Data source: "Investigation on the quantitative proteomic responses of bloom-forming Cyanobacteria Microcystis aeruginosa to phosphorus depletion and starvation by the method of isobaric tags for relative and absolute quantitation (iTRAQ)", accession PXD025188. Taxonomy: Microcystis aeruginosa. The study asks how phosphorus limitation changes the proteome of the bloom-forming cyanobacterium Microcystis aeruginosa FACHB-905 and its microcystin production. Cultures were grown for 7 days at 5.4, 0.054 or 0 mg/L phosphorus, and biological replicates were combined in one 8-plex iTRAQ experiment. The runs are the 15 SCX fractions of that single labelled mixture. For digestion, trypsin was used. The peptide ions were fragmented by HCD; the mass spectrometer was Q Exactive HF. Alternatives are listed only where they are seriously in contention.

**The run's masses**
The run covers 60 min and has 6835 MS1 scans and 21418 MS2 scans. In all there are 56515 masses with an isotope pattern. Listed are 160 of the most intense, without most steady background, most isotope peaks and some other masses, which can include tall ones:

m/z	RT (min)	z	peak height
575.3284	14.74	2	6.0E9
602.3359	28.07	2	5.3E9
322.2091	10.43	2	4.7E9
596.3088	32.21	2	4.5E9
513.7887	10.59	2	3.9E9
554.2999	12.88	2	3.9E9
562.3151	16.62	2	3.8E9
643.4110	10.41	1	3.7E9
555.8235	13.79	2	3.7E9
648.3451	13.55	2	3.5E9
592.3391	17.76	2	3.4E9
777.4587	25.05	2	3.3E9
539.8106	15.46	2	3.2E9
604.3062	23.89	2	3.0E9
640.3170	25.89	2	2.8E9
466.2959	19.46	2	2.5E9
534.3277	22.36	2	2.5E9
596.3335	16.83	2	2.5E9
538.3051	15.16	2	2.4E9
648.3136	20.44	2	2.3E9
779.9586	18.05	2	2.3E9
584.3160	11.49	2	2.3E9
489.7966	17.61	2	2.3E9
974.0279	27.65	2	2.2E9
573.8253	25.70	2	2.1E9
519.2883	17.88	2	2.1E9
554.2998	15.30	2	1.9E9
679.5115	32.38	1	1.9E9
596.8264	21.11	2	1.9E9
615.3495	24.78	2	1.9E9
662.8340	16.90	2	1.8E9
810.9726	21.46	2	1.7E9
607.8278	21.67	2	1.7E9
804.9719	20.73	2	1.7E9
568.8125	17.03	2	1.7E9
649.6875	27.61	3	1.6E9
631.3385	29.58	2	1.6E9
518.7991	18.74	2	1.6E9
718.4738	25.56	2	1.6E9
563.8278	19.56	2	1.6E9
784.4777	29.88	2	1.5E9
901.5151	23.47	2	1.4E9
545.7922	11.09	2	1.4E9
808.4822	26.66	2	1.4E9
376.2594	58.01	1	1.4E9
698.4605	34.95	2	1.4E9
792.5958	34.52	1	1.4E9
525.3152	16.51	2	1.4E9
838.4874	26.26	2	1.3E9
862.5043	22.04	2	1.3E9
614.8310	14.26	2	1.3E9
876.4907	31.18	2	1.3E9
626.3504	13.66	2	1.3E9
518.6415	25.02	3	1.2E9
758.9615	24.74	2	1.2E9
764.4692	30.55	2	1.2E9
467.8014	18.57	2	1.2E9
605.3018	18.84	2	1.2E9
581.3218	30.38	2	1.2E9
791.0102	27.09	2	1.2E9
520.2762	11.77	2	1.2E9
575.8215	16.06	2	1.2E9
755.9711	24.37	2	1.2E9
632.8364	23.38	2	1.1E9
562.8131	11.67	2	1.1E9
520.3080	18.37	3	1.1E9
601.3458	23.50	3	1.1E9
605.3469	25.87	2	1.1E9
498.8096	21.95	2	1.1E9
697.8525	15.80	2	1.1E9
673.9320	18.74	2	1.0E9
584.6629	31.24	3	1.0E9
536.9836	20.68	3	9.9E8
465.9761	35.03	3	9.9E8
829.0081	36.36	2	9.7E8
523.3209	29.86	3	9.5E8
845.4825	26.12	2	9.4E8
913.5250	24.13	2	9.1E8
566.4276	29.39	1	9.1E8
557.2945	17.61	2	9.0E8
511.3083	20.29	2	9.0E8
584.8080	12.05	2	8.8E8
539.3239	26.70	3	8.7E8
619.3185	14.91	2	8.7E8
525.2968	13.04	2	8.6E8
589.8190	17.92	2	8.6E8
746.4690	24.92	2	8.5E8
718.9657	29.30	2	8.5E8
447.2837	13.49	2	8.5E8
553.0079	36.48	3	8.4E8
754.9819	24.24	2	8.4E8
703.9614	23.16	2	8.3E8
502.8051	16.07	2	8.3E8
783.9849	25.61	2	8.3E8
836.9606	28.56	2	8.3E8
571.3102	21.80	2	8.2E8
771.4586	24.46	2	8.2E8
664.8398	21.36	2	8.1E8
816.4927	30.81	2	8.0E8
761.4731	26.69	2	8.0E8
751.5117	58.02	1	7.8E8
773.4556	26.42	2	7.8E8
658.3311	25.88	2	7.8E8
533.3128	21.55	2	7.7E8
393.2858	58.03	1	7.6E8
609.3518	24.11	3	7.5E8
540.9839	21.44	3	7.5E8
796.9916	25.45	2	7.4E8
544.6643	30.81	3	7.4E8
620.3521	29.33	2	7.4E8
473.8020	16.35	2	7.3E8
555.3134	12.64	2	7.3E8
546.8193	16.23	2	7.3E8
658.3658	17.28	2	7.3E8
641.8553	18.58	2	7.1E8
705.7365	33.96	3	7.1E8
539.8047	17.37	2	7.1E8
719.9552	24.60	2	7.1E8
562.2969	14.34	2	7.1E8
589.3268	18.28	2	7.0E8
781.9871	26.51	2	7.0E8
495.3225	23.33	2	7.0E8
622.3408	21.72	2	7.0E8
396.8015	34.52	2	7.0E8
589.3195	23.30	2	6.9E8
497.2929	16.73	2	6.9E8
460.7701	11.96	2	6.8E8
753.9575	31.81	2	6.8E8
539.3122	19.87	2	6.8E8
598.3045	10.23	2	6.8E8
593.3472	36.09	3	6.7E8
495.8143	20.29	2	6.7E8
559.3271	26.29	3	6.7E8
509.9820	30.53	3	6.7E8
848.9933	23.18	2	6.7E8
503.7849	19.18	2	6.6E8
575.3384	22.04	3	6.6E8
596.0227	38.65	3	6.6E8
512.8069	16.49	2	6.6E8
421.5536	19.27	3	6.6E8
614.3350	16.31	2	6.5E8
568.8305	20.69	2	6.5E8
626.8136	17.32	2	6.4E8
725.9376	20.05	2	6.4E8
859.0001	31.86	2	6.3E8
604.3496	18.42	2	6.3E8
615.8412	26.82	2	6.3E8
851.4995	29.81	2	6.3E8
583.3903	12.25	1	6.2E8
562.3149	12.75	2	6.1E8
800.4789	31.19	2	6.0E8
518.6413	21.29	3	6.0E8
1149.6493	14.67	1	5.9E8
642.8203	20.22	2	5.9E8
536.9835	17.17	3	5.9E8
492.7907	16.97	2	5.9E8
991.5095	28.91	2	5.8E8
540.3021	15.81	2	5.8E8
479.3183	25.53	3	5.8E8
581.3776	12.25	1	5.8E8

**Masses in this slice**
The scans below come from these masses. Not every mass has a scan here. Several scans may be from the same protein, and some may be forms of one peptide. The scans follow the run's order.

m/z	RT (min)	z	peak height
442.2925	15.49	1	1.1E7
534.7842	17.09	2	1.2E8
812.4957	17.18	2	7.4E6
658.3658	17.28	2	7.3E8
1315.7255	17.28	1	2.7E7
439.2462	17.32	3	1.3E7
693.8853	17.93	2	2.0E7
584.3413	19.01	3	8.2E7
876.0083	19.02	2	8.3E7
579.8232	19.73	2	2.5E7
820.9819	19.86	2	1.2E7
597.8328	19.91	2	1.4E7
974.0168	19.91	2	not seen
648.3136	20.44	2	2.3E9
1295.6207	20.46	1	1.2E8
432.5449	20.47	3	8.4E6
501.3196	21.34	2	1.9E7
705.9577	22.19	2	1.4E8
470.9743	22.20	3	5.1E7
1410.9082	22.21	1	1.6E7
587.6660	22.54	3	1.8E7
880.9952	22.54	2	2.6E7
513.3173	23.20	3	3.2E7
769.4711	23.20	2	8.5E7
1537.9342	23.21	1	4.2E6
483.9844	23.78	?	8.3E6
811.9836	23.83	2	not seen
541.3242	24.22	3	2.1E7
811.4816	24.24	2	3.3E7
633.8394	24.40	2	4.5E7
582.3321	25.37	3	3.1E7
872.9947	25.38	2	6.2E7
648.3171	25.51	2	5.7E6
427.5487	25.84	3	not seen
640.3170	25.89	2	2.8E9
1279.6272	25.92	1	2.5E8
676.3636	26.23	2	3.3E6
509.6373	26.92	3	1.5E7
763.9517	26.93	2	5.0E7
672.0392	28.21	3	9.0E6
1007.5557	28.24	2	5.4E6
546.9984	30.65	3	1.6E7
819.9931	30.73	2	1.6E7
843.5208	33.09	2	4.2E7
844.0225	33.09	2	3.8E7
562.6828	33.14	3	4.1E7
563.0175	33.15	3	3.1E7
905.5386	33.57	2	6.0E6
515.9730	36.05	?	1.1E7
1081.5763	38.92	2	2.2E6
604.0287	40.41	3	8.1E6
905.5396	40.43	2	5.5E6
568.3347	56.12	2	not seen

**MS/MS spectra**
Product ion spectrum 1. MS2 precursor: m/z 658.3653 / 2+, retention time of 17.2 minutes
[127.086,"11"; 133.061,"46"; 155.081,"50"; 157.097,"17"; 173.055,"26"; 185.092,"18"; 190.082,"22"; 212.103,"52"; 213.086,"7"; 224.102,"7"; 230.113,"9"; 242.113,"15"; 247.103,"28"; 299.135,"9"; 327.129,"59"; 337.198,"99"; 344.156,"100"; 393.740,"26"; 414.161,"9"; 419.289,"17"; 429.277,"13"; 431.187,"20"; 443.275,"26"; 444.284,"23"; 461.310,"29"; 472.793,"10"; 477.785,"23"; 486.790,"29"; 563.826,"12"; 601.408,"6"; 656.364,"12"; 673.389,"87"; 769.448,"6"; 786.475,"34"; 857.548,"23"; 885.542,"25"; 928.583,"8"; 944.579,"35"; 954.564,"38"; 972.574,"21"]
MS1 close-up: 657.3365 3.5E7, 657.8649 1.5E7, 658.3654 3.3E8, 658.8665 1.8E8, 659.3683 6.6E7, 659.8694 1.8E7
Proposed peptides:
  [+304.2054]-RPDIVSPGGN (prob. 99%)
Annotated peaks:
127.086: internal-PG-CO
133.061: y_1
155.081: internal-PG
157.097: internal-SP-CO
173.055: y_2-NH3
185.092: internal-SP
190.082: y_2
212.103: internal-PGG
213.086: internal-PD
224.102: internal-SPG-H2O
242.113: internal-SPG
247.103: y_3
299.135: internal-SPGG
327.129: y_4-NH3
344.156: y_4
414.161: y_5-NH3
431.187: y_5
443.275: b_5++
461.310: b_1
477.785: b_6-H2O++
486.790: b_6++
563.826: b_8++
656.364: b_3-NH3
673.389: b_3
769.448: b_4-NH3
786.475: b_4
857.548: a_5
885.542: b_5
944.579: a_6
954.564: b_6-H2O
972.574: b_6

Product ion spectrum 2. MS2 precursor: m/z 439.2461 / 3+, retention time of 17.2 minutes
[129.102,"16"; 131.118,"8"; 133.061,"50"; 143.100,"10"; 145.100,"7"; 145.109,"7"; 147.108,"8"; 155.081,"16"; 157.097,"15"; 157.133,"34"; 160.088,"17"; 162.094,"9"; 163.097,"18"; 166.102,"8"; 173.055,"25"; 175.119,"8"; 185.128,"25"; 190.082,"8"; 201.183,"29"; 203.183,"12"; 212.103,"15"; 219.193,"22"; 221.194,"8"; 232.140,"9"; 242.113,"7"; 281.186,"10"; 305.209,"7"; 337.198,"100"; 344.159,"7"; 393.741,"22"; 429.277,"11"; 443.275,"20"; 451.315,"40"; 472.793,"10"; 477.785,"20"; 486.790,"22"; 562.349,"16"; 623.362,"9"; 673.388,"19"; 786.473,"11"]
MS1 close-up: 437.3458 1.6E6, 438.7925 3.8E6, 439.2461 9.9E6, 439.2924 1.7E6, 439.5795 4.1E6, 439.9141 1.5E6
Same neutral mass as scan 1, in a different charge state and at about the same time. The peaks in common include scan 1's b_3, b_4, b_5++, b_6++, y_1, y_2 and y_4.
Proposed peptides:
  [+304.2054]-RPDIVSPGGN (prob. 99%)
Annotated peaks:
133.061: y_1
155.081: internal-PG
173.055: y_2-NH3
190.082: y_2
212.103: internal-PGG
242.113: internal-SPG
305.209: intact tag
337.198: b_3++
344.159: y_4
393.741: b_4++
443.275: b_5++
477.785: b_6-H2O++
486.790: b_6++
673.388: b_3
786.473: b_4

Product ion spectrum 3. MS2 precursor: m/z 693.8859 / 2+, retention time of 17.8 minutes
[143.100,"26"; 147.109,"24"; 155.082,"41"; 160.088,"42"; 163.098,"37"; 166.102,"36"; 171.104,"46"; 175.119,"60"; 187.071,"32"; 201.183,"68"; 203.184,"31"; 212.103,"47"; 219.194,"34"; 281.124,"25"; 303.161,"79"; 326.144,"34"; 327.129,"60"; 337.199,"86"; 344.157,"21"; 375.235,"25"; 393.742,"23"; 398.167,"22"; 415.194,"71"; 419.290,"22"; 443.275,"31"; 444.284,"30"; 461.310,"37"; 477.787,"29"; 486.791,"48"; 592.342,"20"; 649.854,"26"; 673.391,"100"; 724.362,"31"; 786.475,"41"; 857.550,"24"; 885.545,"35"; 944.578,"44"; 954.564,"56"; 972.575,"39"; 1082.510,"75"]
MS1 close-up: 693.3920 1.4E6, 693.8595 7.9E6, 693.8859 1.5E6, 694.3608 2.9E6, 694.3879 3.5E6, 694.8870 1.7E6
Against scan 2, the neutral mass is about 71.04 Da heavier. Recurring here: scan 2's b_3, b_4, b_5++ and b_6++. Shifted by that mass: scan 2's y_4 to 415.194 (y_5 here).
Proposed peptides:
  [+304.2054]-RPDIVSPGGNA (prob. 99%)
Annotated peaks:
187.071: y_2-NH3
212.103: internal-PGG
326.144: internal-PGGN
398.167: y_5-NH3
415.194: y_5
443.275: b_5++
461.310: b_1
477.787: b_6-H2O++
486.791: b_6++
592.342: b_9++
673.391: b_3
786.475: b_4
857.550: a_5
885.545: b_5
944.578: a_6
954.564: b_6-H2O
972.575: b_6

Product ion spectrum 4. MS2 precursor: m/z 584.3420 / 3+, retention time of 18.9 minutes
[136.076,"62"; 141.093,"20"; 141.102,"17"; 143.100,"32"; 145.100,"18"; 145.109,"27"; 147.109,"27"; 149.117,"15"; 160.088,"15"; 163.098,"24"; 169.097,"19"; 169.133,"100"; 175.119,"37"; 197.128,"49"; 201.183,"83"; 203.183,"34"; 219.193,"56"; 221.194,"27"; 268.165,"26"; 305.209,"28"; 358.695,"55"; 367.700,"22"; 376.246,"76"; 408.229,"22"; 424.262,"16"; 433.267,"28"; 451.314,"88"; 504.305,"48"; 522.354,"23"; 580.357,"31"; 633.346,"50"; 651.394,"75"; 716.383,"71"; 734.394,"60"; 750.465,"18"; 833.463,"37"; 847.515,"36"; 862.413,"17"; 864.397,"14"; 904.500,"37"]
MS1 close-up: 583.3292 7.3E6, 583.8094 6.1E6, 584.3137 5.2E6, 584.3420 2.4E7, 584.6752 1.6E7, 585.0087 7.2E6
Proposed peptides:
  [+304.2054]-AVESAAAPVAEK[+304.2054] (prob. 99%)
Annotated peaks:
268.165: internal-APV
305.209: intact tag
376.246: b_1
424.262: y_5++
451.314: y_1
580.357: y_2
651.394: y_3
750.465: y_4
833.463: b_6
847.515: y_5
904.500: b_7

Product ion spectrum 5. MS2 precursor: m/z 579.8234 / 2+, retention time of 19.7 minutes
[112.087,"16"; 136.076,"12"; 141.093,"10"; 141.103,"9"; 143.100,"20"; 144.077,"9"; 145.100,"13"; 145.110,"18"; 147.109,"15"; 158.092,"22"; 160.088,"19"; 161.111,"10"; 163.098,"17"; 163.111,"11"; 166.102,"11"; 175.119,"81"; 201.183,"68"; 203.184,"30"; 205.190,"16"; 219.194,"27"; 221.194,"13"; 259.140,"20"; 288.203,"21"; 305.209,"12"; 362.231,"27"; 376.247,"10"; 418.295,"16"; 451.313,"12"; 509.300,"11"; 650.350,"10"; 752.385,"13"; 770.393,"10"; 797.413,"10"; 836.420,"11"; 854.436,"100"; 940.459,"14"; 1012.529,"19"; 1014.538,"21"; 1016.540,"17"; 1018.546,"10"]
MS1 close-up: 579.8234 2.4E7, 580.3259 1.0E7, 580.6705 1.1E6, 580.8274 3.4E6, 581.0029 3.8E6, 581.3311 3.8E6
Proposed peptides:
  [+304.2054]-GFSSSLTR (prob. 98%)
Annotated peaks:
112.087: imm. R-NH3
158.092: y_1-NH3
175.119: y_1
259.140: y_2-NH3
305.209: intact tag
362.231: b_1
509.300: b_2
650.350: y_6
752.385: b_5-H2O
770.393: b_5
797.413: y_7

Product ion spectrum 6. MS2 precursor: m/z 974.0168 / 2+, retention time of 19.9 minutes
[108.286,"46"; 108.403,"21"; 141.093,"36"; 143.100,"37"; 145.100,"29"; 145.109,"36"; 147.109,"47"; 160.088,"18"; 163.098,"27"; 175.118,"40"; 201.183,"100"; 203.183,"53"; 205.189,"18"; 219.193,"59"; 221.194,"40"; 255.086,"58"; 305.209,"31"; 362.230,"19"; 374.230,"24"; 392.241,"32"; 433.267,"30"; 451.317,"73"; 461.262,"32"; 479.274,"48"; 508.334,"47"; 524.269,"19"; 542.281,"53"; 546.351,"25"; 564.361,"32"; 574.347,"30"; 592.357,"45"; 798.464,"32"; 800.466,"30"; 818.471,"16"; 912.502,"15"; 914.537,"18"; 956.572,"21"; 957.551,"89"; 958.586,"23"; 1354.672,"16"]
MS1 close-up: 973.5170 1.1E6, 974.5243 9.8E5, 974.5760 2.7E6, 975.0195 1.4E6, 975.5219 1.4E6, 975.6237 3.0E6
Proposed peptides:
  [+304.2054]-SSLPETDNPSYK[+304.2054] via the M+1 peak (prob. 99%)
Annotated peaks:
305.209: intact tag
392.241: b_1
451.317: y_1
461.262: b_2-H2O
479.274: b_2
564.361: a_3
574.347: b_3-H2O
592.357: b_3
798.464: y_4
912.502: y_5
1354.672: y_9

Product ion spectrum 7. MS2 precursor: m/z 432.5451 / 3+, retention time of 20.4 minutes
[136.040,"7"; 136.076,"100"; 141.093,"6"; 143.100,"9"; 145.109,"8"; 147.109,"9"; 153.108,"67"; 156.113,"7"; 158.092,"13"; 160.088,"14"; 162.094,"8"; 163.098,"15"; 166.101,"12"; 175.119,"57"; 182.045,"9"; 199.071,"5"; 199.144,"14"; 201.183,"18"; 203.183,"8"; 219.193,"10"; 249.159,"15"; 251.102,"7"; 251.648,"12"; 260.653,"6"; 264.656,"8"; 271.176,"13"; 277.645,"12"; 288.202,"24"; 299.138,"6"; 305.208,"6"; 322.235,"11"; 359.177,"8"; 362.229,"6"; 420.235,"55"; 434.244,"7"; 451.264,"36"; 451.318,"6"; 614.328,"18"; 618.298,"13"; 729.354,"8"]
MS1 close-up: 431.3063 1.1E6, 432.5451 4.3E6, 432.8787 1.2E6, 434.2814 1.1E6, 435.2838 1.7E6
Proposed peptides:
  [+304.2054]-DM[+15.9949]DYYLR (prob. 99%)
Annotated peaks:
136.076: imm. Y
158.092: y_1-NH3
175.119: y_1
271.176: y_2-NH3
288.202: y_2
420.235: b_1
451.264: y_3
614.328: y_4
618.298: b_3-CH4SO
729.354: y_5

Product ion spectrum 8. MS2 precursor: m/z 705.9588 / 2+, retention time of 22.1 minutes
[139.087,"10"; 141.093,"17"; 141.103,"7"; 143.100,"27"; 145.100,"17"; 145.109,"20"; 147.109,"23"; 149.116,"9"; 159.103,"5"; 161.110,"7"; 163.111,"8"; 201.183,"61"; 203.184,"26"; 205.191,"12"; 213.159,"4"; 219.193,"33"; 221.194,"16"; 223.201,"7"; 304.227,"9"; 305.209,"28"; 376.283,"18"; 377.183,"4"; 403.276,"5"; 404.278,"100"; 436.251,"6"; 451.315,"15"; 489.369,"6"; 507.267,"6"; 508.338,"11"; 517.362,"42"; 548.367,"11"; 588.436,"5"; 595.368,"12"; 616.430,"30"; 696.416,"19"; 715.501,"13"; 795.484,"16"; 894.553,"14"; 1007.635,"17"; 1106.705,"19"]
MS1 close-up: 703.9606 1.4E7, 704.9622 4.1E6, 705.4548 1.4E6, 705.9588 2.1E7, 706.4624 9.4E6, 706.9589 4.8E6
Proposed peptides:
  [+304.2054]-VIVVTSGK[+304.2054] (prob. 99%)
Annotated peaks:
213.159: internal-IV
305.209: intact tag
376.283: a_1
404.278: b_1
451.315: y_1
489.369: a_2
508.338: y_2
517.362: b_2
588.436: a_3
595.368: y_3
616.430: b_3
696.416: y_4
715.501: b_4
795.484: y_5
894.553: y_6
1007.635: y_7

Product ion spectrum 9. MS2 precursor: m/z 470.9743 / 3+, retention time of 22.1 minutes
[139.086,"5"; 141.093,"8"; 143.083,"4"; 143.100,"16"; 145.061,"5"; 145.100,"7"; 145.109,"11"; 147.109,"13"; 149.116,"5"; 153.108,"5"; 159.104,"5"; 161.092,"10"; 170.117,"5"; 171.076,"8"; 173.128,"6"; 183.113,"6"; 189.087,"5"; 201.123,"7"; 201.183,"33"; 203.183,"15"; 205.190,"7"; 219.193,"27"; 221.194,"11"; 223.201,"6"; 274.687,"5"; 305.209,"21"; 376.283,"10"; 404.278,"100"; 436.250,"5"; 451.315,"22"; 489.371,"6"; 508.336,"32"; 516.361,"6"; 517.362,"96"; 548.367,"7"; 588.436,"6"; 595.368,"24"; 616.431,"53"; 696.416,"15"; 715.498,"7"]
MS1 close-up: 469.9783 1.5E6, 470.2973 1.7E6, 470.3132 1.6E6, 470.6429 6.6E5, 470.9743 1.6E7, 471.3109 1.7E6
The same neutral mass as scan 8, at another charge and at about the same time. The peaks in common include scan 8's b_1, b_2, b_3, b_4, y_1, y_2, y_3 and y_4.
Proposed peptides:
  [+304.2054]-VIVVTSGK[+304.2054] (prob. 99%)
Annotated peaks:
145.061: internal-SG
161.092: internal-TS-CO
171.076: internal-TS-H2O
173.128: internal-VT-CO
183.113: internal-VT-H2O
189.087: internal-TS
201.123: internal-VT
305.209: intact tag
376.283: a_1
404.278: b_1
451.315: y_1
489.371: a_2
508.336: y_2
517.362: b_2
588.436: a_3
595.368: y_3
616.431: b_3
696.416: y_4
715.498: b_4

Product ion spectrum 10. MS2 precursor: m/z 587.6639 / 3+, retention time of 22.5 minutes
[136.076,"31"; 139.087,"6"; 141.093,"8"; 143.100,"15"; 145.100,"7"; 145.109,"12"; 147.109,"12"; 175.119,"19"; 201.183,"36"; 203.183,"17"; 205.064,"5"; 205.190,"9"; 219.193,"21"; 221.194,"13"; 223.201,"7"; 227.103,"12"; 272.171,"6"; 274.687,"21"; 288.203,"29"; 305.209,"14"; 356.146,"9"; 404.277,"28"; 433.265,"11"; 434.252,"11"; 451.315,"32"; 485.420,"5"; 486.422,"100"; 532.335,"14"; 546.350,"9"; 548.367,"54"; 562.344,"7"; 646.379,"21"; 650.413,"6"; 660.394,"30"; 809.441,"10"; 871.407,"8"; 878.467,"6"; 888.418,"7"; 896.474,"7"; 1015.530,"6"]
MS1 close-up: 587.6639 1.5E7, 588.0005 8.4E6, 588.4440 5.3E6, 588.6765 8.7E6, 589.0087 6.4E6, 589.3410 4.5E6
Proposed peptides:
  [+304.2054]-VQNYSM[+15.9949]GLPK[+304.2054] (prob. 99%)
Annotated peaks:
136.076: imm. Y
274.687: y_2++
305.209: intact tag
404.277: b_1
451.315: y_1
532.335: b_2
548.367: y_2
646.379: b_3
809.441: b_4
878.467: b_5-H2O
896.474: b_5

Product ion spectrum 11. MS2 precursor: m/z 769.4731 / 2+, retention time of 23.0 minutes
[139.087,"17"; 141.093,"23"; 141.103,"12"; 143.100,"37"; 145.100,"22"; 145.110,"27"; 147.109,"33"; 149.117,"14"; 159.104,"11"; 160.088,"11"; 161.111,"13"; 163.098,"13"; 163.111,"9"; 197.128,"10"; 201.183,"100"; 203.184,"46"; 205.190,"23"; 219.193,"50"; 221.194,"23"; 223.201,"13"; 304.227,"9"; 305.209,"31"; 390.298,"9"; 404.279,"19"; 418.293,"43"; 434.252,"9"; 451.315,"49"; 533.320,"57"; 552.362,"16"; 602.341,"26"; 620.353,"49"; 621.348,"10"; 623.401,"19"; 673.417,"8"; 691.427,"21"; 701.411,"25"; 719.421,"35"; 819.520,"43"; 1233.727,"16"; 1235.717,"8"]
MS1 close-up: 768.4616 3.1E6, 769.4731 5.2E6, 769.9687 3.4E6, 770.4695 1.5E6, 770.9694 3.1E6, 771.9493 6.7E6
Proposed peptides:
  [+304.2054]-LDSVPVATK[+304.2054] (prob. 99%)
Annotated peaks:
305.209: intact tag
390.298: a_1
418.293: b_1
451.315: y_1
533.320: b_2
552.362: y_2
602.341: b_3-H2O
620.353: b_3
623.401: y_3
691.427: a_4
701.411: b_4-H2O
719.421: b_4
819.520: y_5

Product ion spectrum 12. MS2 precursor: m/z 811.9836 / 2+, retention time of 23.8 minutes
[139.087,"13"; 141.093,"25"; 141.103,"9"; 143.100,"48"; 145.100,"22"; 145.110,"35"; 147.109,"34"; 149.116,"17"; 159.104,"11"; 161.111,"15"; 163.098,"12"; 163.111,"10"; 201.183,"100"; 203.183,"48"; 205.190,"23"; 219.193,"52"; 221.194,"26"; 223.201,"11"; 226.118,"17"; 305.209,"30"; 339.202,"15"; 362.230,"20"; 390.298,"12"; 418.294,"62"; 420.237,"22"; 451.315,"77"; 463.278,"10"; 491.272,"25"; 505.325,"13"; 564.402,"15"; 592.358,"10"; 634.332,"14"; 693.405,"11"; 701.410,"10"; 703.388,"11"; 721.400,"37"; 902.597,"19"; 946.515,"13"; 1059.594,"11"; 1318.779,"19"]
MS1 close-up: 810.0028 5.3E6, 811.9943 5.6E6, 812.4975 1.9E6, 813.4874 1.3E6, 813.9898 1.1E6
Proposed peptides:
  [+304.2054]-GEPLVLEEK[+304.2054] via the M+1 peak (prob. 35%)
Annotated peaks:
362.230: b_1
451.315: y_1
463.278: a_2
491.272: b_2
701.410: b_4

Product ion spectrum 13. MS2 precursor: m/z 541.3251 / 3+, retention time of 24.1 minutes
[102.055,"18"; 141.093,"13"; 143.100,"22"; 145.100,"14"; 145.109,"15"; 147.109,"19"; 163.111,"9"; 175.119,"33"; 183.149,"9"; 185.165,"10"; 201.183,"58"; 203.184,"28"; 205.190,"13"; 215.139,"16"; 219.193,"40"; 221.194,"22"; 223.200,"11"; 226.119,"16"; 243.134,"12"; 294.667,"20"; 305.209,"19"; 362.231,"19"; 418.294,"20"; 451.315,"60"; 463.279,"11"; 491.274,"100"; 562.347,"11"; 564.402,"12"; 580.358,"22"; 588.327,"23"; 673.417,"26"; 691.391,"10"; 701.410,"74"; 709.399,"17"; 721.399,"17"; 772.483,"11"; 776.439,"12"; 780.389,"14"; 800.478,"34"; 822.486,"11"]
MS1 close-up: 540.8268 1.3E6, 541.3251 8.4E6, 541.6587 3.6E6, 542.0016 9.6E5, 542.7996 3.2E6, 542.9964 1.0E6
Proposed peptides:
  [+304.2054]-GEPLVLEEK[+304.2054] (prob. 99%)
Annotated peaks:
102.055: imm. E
215.139: internal-LE-CO
243.134: internal-LE
305.209: intact tag
362.231: b_1
451.315: y_1
463.279: a_2
491.274: b_2
562.347: y_2-H2O
580.358: y_2
588.327: b_3
673.417: a_4
691.391: y_3-H2O
701.410: b_4
709.399: y_3
772.483: a_5
800.478: b_5
822.486: y_4

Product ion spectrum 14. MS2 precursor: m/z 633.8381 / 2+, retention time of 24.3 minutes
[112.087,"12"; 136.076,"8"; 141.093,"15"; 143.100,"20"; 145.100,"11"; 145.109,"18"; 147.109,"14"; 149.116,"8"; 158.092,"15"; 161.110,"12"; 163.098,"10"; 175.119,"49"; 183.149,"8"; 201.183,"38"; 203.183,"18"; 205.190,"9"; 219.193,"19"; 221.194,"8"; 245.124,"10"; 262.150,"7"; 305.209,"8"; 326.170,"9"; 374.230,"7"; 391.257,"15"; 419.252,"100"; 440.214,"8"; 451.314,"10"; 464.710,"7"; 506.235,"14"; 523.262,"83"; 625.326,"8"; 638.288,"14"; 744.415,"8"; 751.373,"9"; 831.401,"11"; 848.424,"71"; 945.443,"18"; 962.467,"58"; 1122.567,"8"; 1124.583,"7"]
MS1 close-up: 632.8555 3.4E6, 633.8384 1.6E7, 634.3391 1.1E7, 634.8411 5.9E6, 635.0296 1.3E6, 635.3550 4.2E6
Proposed peptides:
  [+304.2054]-NPLDNFSR (prob. 99%)
Annotated peaks:
112.087: imm. R-NH3
158.092: y_1-NH3
175.119: y_1
245.124: y_2-NH3
262.150: y_2
326.170: internal-PLD
391.257: a_1
419.252: b_1
440.214: internal-PLDN
506.235: y_4-NH3
523.262: y_4
625.326: precursor-NH3++
638.288: y_5
744.415: b_4
751.373: y_6
831.401: y_7-NH3
848.424: y_7

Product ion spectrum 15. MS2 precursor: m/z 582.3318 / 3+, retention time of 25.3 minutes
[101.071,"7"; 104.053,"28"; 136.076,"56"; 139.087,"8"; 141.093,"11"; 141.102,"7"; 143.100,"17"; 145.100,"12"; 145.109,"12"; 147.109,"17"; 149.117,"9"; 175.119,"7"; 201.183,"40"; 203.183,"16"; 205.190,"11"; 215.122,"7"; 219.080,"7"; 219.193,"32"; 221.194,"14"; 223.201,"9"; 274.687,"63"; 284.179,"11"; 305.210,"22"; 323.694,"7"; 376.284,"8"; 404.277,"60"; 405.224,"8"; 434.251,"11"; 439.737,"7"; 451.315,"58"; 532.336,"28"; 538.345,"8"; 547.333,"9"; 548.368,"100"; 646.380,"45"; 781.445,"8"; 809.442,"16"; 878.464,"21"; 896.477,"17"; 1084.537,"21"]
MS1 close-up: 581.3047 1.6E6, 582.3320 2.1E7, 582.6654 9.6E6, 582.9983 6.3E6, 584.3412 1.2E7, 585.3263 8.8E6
Relative to scan 10, this peptide measures about 16.00 Da lighter. Recurring here: scan 10's b_1, b_2, b_3, b_4, b_5, y_1, y_2 and y_2++.
Proposed peptides:
  [+304.2054]-VQNYSMGLPK[+304.2054] (prob. 99%)
Annotated peaks:
101.071: imm. Q
104.053: imm. M
136.076: imm. Y
219.080: internal-SM
274.687: y_2++
305.210: intact tag
376.284: a_1
404.277: b_1
405.224: y_8+++
451.315: y_1
532.336: b_2
548.368: y_2
646.380: b_3
781.445: a_4
809.442: b_4
878.464: b_5-H2O
896.477: b_5
1084.537: b_7

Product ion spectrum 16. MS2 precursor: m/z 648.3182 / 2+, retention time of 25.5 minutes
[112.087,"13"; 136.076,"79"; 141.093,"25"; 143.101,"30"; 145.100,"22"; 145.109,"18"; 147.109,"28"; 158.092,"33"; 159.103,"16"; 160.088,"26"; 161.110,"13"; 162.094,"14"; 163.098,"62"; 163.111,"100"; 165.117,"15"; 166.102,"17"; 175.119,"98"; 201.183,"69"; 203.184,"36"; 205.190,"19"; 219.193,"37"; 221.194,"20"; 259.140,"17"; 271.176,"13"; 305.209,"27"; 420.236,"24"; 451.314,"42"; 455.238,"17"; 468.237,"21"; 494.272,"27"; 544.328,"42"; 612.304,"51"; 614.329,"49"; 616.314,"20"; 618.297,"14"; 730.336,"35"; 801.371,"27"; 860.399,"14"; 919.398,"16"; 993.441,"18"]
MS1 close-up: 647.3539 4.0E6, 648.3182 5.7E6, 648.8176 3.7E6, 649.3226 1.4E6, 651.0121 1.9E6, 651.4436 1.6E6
Same neutral mass as scan 7, in a different charge state, but 5 min later. Recurring here: that scan's b_1, y_1 and y_4.
Proposed peptides:
  [+304.2054]-DM[+15.9949]DYYLR (prob. 90%)
Annotated peaks:
112.087: imm. R-NH3
136.076: imm. Y
158.092: y_1-NH3
175.119: y_1
271.176: y_2-NH3
420.236: b_1
614.329: y_4
616.314: precursor-CH4SO++

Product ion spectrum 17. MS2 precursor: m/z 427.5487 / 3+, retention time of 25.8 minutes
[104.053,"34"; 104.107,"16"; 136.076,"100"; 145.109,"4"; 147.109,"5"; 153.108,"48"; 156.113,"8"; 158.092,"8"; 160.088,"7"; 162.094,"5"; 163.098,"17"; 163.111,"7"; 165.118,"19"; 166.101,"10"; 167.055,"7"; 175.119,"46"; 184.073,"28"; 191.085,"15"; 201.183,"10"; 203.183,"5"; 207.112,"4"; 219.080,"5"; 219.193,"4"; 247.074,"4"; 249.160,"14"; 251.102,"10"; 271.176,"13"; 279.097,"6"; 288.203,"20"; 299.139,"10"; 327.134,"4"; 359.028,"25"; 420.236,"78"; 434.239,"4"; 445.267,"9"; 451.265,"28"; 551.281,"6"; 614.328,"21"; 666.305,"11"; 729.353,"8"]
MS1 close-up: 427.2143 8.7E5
Proposed peptides:
  [+304.2054]-DMDYYLR via the M+1 peak (prob. 99%)
Annotated peaks:
104.053: imm. M
136.076: imm. Y
158.092: y_1-NH3
175.119: y_1
219.080: internal-MD-CO
247.074: internal-MD
251.102: internal-DY-CO
271.176: y_2-NH3
279.097: internal-DY
288.203: y_2
299.139: internal-YY-CO
327.134: internal-YY
420.236: b_1
434.239: y_3-NH3
451.265: y_3
551.281: b_2
614.328: y_4
666.305: b_3
729.353: y_5

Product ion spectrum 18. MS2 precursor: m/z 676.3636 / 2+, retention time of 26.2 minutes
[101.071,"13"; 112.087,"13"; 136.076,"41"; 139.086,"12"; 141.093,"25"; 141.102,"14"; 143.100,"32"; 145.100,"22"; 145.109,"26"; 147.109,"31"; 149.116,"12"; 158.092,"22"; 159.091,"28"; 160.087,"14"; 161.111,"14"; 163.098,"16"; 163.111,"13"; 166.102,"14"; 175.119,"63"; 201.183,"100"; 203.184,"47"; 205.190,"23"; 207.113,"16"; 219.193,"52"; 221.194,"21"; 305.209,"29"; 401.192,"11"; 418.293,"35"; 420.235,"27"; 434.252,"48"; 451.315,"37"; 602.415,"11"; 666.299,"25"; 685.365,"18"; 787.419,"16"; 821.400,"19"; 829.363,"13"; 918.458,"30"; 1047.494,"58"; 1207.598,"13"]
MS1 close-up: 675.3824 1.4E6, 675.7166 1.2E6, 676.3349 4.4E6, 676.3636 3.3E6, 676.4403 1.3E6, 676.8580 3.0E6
Proposed peptides:
  [+304.2054]-EMGAQIWGR (prob. 90%)
Annotated peaks:
101.071: imm. Q
112.087: imm. R-NH3
158.092: y_1-NH3
159.091: imm. W
175.119: y_1
305.209: intact tag
401.192: y_3-NH3
434.252: b_1
787.419: y_7
821.400: b_5
918.458: y_8

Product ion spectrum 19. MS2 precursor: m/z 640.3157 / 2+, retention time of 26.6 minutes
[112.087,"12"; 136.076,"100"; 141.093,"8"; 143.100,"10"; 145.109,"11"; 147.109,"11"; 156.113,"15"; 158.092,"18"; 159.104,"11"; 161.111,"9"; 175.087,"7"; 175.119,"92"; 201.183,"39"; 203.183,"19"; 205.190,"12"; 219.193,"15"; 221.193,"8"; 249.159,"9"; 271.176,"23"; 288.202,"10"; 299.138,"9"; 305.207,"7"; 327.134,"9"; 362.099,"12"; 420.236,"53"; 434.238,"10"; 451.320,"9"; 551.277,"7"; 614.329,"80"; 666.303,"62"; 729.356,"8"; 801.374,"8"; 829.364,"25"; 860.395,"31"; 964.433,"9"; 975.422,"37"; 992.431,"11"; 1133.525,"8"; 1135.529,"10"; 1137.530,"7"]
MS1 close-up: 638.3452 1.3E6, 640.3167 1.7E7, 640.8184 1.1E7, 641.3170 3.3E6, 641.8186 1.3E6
Relative to scan 7, the neutral mass is about 16.00 Da lighter. Recurring here: that scan's b_1, y_1, y_2, y_4 and y_5.
Proposed peptides:
  [+304.2054]-DMDYYLR (prob. 99%)
Annotated peaks:
112.087: imm. R-NH3
136.076: imm. Y
158.092: y_1-NH3
175.119: y_1
271.176: y_2-NH3
288.202: y_2
299.138: internal-YY-CO
327.134: internal-YY
420.236: b_1
434.238: y_3-NH3
551.277: b_2
614.329: y_4
666.303: b_3
729.356: y_5
801.374: a_4
829.364: b_4
860.395: y_6
964.433: a_5
992.431: b_5

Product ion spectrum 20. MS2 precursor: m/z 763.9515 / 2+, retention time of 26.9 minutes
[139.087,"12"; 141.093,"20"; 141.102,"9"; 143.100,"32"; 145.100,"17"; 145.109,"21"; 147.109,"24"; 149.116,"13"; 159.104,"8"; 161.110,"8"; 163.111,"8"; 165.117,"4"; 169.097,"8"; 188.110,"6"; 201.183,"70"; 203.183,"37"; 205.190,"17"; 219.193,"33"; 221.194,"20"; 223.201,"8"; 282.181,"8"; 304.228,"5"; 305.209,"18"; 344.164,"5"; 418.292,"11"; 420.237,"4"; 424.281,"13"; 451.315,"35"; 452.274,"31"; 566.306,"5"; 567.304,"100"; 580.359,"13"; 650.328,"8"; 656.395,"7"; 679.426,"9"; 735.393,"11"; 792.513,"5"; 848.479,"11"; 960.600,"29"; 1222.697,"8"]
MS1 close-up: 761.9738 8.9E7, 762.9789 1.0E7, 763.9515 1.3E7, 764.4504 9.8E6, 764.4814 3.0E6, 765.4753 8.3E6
Proposed peptides:
  [+304.2054]-FDPALVEK[+304.2054] (prob. 99%)
Annotated peaks:
282.181: internal-PAL
305.209: intact tag
424.281: a_1
451.315: y_1
452.274: b_1
567.304: b_2
580.359: y_2
679.426: y_3
735.393: b_4
792.513: y_4
848.479: b_5
960.600: y_6

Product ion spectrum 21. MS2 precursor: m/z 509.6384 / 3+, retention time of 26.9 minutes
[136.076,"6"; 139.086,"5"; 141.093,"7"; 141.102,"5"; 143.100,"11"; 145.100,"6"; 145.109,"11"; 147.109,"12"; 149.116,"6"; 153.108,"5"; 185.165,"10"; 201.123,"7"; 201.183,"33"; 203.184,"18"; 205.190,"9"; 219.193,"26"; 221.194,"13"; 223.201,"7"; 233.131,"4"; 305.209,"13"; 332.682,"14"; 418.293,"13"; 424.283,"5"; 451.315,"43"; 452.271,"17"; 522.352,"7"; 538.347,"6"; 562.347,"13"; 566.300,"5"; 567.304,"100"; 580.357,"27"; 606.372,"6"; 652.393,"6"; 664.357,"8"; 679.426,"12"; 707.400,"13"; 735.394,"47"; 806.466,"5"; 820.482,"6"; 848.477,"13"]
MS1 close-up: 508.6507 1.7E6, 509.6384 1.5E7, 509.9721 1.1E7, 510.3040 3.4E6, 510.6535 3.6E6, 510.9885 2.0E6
The same neutral mass as scan 20, in a different charge state and at about the same time. Recurring here: that scan's b_2, b_4, b_5, y_1, y_2 and y_3.
Proposed peptides:
  [+304.2054]-FDPALVEK[+304.2054] (prob. 99%)
Annotated peaks:
305.209: intact tag
424.283: a_1
451.315: y_1
562.347: y_2-H2O
567.304: b_2
580.357: y_2
664.357: b_3
679.426: y_3
707.400: a_4
735.394: b_4
820.482: a_5
848.477: b_5

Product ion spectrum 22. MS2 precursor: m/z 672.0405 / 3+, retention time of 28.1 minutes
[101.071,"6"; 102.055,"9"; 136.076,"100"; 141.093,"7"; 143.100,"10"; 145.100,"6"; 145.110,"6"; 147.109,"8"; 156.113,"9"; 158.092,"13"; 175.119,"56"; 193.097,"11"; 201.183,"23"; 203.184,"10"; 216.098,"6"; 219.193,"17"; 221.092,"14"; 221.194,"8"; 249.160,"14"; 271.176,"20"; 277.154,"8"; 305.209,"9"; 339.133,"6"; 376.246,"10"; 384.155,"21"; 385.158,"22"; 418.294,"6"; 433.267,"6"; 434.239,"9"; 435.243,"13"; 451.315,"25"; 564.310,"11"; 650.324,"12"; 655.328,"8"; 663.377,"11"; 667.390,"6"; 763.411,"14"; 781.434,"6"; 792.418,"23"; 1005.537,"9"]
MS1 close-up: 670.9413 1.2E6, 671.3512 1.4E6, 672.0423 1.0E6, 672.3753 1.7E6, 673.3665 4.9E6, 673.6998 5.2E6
Proposed peptides:
  [+304.2054]-AMGVEISQLNSEK[+304.2054] (prob. 99%)
Annotated peaks:
101.071: imm. Q
102.055: imm. E
305.209: intact tag
376.246: b_1
451.315: y_1
564.310: b_3
663.377: b_4
667.390: y_3
781.434: y_4
792.418: b_5

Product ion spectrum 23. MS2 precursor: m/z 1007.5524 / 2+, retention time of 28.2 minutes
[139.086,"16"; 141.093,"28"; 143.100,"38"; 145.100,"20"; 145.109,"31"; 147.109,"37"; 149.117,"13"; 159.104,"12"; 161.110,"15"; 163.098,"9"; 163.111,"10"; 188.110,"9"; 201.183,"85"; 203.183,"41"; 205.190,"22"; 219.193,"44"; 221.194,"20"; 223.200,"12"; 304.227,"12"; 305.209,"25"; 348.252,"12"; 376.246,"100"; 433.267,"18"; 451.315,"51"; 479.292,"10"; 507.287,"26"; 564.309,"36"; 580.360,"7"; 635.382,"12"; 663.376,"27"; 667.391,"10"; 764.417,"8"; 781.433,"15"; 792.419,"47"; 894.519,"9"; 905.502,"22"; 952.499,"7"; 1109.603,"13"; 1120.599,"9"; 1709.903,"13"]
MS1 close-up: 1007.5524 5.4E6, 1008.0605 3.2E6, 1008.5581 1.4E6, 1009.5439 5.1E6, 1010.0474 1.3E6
Same neutral mass as scan 22, in a different charge state and at about the same time. Shared peaks include that scan's b_1, b_3, b_4, b_5, y_1, y_3 and y_4.
Proposed peptides:
  [+304.2054]-AMGVEISQLNSEK[+304.2054] (prob. 99%)
Annotated peaks:
305.209: intact tag
348.252: a_1
376.246: b_1
451.315: y_1
479.292: a_2
507.287: b_2
564.309: b_3
580.360: y_2
635.382: a_4
663.376: b_4
667.391: y_3
764.417: y_4-NH3
781.433: y_4
792.419: b_5
894.519: y_5
905.502: b_6
1109.603: y_7
1120.599: b_8

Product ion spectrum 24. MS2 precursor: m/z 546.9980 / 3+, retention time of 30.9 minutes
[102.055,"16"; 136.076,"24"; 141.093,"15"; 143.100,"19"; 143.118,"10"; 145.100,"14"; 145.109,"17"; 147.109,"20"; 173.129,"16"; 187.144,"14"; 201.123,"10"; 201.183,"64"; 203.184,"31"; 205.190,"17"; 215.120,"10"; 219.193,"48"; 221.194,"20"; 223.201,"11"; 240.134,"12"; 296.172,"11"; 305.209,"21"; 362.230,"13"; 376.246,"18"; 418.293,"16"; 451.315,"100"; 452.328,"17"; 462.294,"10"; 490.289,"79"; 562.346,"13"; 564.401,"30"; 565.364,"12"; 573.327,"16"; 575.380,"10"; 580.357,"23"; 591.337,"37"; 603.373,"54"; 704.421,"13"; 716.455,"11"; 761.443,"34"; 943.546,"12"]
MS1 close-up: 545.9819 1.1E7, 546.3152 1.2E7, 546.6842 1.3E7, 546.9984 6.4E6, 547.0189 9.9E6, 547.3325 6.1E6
Proposed peptides:
  [+304.2054]-GQLIETLEK[+304.2054] (prob. 99%)
Annotated peaks:
102.055: imm. E
305.209: intact tag
362.230: b_1
451.315: y_1
462.294: a_2
490.289: b_2
562.346: y_2-H2O
575.380: a_3
580.357: y_2
603.373: b_3
716.455: b_4

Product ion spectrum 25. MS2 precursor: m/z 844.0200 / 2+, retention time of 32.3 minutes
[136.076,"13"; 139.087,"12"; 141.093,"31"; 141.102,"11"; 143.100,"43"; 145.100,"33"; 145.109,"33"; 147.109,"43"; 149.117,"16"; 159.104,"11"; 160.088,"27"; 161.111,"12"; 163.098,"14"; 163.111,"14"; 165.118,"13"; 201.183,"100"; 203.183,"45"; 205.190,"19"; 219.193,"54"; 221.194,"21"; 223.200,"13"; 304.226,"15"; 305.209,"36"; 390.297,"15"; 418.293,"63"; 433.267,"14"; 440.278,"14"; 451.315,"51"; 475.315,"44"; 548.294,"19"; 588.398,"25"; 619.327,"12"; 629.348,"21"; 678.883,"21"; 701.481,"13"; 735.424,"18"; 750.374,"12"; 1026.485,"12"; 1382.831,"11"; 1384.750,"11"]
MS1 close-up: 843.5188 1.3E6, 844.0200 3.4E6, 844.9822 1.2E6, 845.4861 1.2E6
Proposed peptides:
  [+304.2054]-IGIIGGSGLYK[+304.2054] via the M+1 peak (prob. 99%)
Annotated peaks:
136.076: imm. Y
305.209: intact tag
390.297: a_1
418.293: b_1
451.315: y_1
475.315: b_2
588.398: b_3
701.481: b_4

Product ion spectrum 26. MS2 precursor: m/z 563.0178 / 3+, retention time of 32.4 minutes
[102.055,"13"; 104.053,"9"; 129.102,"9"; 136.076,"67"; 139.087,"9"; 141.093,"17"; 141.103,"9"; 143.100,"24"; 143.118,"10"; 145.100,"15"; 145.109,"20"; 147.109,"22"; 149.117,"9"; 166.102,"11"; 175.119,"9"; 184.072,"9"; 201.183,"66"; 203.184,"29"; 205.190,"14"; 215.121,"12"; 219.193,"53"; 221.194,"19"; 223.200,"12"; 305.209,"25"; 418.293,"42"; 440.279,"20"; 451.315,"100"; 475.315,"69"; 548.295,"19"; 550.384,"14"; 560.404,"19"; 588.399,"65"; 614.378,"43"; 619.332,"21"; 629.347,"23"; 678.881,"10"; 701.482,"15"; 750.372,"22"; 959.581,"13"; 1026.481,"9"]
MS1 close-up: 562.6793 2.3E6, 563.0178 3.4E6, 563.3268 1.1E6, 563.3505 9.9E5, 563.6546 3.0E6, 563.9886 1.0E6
Proposed peptides:
  [+304.2054]-IGIIGGSGLYK[+304.2054] via the M+1 peak (prob. 99%)
Annotated peaks:
136.076: imm. Y
305.209: intact tag
418.293: b_1
451.315: y_1
475.315: b_2
560.404: a_3
588.399: b_3
614.378: y_2
701.482: b_4
959.581: b_8

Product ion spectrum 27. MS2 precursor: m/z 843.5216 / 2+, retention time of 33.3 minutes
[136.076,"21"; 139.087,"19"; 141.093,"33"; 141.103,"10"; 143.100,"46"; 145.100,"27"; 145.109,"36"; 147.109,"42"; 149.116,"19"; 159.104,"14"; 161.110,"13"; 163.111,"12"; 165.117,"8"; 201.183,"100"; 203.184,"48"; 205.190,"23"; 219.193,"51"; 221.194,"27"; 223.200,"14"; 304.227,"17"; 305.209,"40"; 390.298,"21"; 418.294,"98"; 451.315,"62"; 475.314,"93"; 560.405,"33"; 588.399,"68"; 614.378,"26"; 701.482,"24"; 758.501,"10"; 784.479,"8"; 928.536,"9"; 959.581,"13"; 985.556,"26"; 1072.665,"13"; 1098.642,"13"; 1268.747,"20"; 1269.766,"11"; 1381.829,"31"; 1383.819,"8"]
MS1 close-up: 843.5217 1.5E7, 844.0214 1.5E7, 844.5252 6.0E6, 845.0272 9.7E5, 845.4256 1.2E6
Proposed peptides:
  [+304.2054]-IGIIGGSGLYK[+304.2054] (prob. 99%)
Annotated peaks:
136.076: imm. Y
305.209: intact tag
390.298: a_1
418.294: b_1
451.315: y_1
475.314: b_2
560.405: a_3
588.399: b_3
614.378: y_2
701.482: b_4
758.501: b_5
784.479: y_4
928.536: y_6
959.581: b_8
985.556: y_7
1072.665: b_9
1098.642: y_8
1268.747: y_10

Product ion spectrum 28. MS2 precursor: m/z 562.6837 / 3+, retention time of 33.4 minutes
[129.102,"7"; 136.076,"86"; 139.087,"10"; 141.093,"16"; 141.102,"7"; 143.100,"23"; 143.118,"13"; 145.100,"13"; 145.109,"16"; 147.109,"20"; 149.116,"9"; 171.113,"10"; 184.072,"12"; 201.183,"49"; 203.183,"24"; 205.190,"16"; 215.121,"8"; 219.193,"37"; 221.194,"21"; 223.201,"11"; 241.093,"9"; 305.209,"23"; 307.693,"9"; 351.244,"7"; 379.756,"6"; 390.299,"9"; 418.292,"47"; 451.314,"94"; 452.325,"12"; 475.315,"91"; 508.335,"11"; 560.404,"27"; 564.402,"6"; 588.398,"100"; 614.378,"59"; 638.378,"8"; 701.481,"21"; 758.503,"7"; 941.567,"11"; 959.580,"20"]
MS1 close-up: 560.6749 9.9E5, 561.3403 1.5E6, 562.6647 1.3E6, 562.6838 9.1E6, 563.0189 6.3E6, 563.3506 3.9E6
The same neutral mass as scan 27, at another charge and at about the same time. Shared peaks include that scan's b_1, b_2, b_3, b_4, b_5, b_8, y_1 and y_2.
Proposed peptides:
  [+304.2054]-IGIIGGSGLYK[+304.2054] (prob. 99%)
Annotated peaks:
136.076: imm. Y
143.118: internal-GI-CO
171.113: internal-GI
305.209: intact tag
307.693: y_2++
390.299: a_1
418.292: b_1
451.314: y_1
475.315: b_2
560.404: a_3
588.398: b_3
614.378: y_2
701.481: b_4
758.503: b_5
941.567: b_8-H2O
959.580: b_8

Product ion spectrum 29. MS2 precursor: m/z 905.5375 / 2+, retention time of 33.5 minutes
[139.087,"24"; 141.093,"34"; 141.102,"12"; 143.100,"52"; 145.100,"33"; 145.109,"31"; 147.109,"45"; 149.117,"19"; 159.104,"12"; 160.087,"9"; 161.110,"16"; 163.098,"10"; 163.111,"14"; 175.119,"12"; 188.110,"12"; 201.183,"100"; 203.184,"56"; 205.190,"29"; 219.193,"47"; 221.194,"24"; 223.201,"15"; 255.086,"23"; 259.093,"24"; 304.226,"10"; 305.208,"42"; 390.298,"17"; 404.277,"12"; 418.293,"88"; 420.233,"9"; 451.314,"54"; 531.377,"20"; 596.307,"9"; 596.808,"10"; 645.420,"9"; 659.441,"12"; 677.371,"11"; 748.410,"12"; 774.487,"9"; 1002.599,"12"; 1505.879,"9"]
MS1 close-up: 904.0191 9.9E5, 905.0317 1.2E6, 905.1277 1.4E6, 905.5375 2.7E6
Proposed peptides: none found

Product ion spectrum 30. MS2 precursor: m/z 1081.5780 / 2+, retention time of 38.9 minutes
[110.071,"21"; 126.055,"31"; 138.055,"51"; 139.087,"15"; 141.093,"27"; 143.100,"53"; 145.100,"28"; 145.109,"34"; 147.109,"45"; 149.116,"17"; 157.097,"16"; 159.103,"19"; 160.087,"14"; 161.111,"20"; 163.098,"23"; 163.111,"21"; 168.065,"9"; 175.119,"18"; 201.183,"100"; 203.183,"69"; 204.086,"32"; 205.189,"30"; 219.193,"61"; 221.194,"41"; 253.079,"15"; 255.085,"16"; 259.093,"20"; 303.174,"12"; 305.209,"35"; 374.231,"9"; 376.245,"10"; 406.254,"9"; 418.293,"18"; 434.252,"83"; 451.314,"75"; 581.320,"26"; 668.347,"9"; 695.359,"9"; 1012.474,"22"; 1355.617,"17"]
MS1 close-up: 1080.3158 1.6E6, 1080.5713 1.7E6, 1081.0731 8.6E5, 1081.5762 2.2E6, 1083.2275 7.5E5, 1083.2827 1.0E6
Proposed peptides:
  [+304.2054]-EFSSQEIDDLLEK[+304.2054] via the M+1 peak (prob. 99%)
Annotated peaks:
305.209: intact tag
406.254: a_1
434.252: b_1
451.314: y_1
581.320: b_2
668.347: b_3
1012.474: b_6
1355.617: b_9

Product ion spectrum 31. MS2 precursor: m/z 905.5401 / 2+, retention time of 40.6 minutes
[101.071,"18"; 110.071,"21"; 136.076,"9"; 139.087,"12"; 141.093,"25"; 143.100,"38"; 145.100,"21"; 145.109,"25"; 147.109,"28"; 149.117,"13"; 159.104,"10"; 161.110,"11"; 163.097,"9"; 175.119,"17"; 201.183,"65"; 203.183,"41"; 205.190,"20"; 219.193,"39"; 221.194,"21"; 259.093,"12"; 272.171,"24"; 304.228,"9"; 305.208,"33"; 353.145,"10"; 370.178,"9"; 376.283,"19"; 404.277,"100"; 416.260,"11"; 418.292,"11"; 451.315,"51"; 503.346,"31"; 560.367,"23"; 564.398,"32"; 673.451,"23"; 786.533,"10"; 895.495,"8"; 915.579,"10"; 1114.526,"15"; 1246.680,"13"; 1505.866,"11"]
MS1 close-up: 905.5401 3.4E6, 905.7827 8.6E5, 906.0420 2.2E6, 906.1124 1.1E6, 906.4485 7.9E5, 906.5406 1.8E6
Proposed peptides:
  [+304.2054]-VVGLLESEDIK[+304.2054] (prob. 99%)
Annotated peaks:
305.208: intact tag
376.283: a_1
404.277: b_1
451.315: y_1
503.346: b_2
560.367: b_3
564.398: y_2
673.451: b_4
786.533: b_5
895.495: y_5
915.579: b_6
1246.680: b_9

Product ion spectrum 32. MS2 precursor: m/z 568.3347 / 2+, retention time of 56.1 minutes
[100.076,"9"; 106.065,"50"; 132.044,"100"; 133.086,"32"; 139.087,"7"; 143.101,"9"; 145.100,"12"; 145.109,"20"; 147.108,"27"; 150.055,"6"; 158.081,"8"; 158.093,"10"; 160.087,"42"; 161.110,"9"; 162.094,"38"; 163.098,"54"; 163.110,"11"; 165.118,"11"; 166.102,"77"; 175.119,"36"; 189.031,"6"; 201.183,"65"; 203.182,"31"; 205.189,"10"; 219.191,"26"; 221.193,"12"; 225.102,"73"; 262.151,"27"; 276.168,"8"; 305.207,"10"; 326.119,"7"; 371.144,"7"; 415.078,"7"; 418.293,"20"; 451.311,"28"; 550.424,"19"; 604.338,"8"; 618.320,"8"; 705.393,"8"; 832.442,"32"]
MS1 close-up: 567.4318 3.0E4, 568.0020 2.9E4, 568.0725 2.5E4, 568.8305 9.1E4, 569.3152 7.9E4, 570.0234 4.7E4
Proposed peptides: unidentified

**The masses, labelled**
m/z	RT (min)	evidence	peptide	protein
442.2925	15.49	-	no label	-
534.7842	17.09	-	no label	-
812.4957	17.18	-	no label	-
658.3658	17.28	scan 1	[+304.2054]-RPDIVSPGGN	apcA
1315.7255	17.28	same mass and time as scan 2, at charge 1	[+304.2054]-RPDIVSPGGN	apcA
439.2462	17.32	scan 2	[+304.2054]-RPDIVSPGGN	apcA
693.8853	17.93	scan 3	[+304.2054]-RPDIVSPGGNA	apcA
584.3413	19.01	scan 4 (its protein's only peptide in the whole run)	[+304.2054]-AVESAAAPVAEK[+304.2054]	Uncharacterized protein (B0JV56) (rests on one peptide)
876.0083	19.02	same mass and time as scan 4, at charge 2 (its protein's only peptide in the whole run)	[+304.2054]-AVESAAAPVAEK[+304.2054]	Uncharacterized protein (B0JV56) (rests on one peptide)
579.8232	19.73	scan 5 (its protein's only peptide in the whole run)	[+304.2054]-GFSSSLTR	DUF7734 domain-containing protein (B0JS95) (rests on one peptide)
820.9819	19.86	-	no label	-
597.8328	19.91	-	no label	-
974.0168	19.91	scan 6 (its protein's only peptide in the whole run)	[+304.2054]-SSLPETDNPSYK[+304.2054] via the M+1 peak	MazG protein homolog (B0JVX8) (rests on one peptide)
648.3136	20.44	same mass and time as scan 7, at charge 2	[+304.2054]-DM[+15.9949]DYYLR	apcA
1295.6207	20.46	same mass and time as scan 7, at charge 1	[+304.2054]-DM[+15.9949]DYYLR	apcA
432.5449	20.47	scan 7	[+304.2054]-DM[+15.9949]DYYLR	apcA
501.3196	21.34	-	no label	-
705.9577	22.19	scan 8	[+304.2054]-VIVVTSGK[+304.2054]	minD
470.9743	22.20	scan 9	[+304.2054]-VIVVTSGK[+304.2054]	minD
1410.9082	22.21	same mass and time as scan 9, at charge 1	[+304.2054]-VIVVTSGK[+304.2054]	minD
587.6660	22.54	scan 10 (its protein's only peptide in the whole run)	[+304.2054]-VQNYSM[+15.9949]GLPK[+304.2054]	ndhM (rests on one peptide)
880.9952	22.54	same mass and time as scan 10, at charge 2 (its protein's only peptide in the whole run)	[+304.2054]-VQNYSM[+15.9949]GLPK[+304.2054]	ndhM (rests on one peptide)
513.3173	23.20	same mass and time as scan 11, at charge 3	[+304.2054]-LDSVPVATK[+304.2054]	mtnP
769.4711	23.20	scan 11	[+304.2054]-LDSVPVATK[+304.2054]	mtnP
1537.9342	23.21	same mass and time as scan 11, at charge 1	[+304.2054]-LDSVPVATK[+304.2054]	mtnP
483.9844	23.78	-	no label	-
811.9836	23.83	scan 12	[+304.2054]-GEPLVLEEK[+304.2054] via the M+1 peak (only a guess)	minD, if the peptide is right
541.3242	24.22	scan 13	[+304.2054]-GEPLVLEEK[+304.2054]	minD
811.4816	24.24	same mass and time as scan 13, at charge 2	[+304.2054]-GEPLVLEEK[+304.2054]	minD
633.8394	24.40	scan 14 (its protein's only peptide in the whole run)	[+304.2054]-NPLDNFSR	Uncharacterized protein (B0JNN9) (rests on one peptide)
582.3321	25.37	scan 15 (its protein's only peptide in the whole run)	[+304.2054]-VQNYSMGLPK[+304.2054]	ndhM (rests on one peptide)
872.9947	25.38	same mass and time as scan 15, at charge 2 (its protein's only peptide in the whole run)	[+304.2054]-VQNYSMGLPK[+304.2054]	ndhM (rests on one peptide)
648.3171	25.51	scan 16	[+304.2054]-DM[+15.9949]DYYLR	apcA
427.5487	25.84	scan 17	[+304.2054]-DMDYYLR via the M+1 peak	apcA
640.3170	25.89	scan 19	[+304.2054]-DMDYYLR	apcA
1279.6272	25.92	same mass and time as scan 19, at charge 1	[+304.2054]-DMDYYLR	apcA
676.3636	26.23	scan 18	[+304.2054]-EMGAQIWGR	aroA
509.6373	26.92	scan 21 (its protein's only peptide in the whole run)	[+304.2054]-FDPALVEK[+304.2054]	Putative sensor protein (B0JHT5) (rests on one peptide)
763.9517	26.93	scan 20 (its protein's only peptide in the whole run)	[+304.2054]-FDPALVEK[+304.2054]	Putative sensor protein (B0JHT5) (rests on one peptide)
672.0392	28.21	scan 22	[+304.2054]-AMGVEISQLNSEK[+304.2054]	aroA
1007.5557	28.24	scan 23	[+304.2054]-AMGVEISQLNSEK[+304.2054]	aroA
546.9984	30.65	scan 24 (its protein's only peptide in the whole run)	[+304.2054]-GQLIETLEK[+304.2054]	Cyclic nucleotide-binding domain like (B0JY69) (rests on one peptide)
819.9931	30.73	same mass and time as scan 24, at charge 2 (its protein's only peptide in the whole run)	[+304.2054]-GQLIETLEK[+304.2054]	Cyclic nucleotide-binding domain like (B0JY69) (rests on one peptide)
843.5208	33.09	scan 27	[+304.2054]-IGIIGGSGLYK[+304.2054]	mtnP
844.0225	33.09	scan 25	[+304.2054]-IGIIGGSGLYK[+304.2054] via the M+1 peak	mtnP
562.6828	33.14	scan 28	[+304.2054]-IGIIGGSGLYK[+304.2054]	mtnP
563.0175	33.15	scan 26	[+304.2054]-IGIIGGSGLYK[+304.2054] via the M+1 peak	mtnP
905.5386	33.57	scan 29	no label	-
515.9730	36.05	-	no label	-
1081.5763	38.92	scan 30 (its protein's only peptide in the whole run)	[+304.2054]-EFSSQEIDDLLEK[+304.2054] via the M+1 peak	CHAD domain-containing protein (B0JJL7) (rests on one peptide)
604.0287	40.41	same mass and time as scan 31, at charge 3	[+304.2054]-VVGLLESEDIK[+304.2054]	minD
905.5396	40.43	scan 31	[+304.2054]-VVGLLESEDIK[+304.2054]	minD
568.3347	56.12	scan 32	no label	-

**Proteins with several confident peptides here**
- Scans 1, 2, 3, 7, 16, 17 and 19: 3 peptides of Allophycocyanin alpha chain (apcA, B0JRU9). These scans cover residues 62-72 and 84-90 of its 161 residues.
- Scans 8, 9, 13 and 31: 3 peptides of Septum site-determining protein MinD (minD, B0JPY3). These scans cover residues 4-11, 155-165 and 215-223 of its 266 residues. Scan 12 may belong here too.
- Scans 11, 25, 26, 27 and 28: 2 peptides of S-methyl-5'-thioadenosine phosphorylase (mtnP, B0JTP3). These scans cover residues 6-16 and 271-279 of its 291 residues.
- Scans 18, 22 and 23: 2 peptides of 3-phosphoshikimate 1-carboxyvinyltransferase (aroA, B0JV25). These scans cover residues 72-84 and 148-156 of its 446 residues.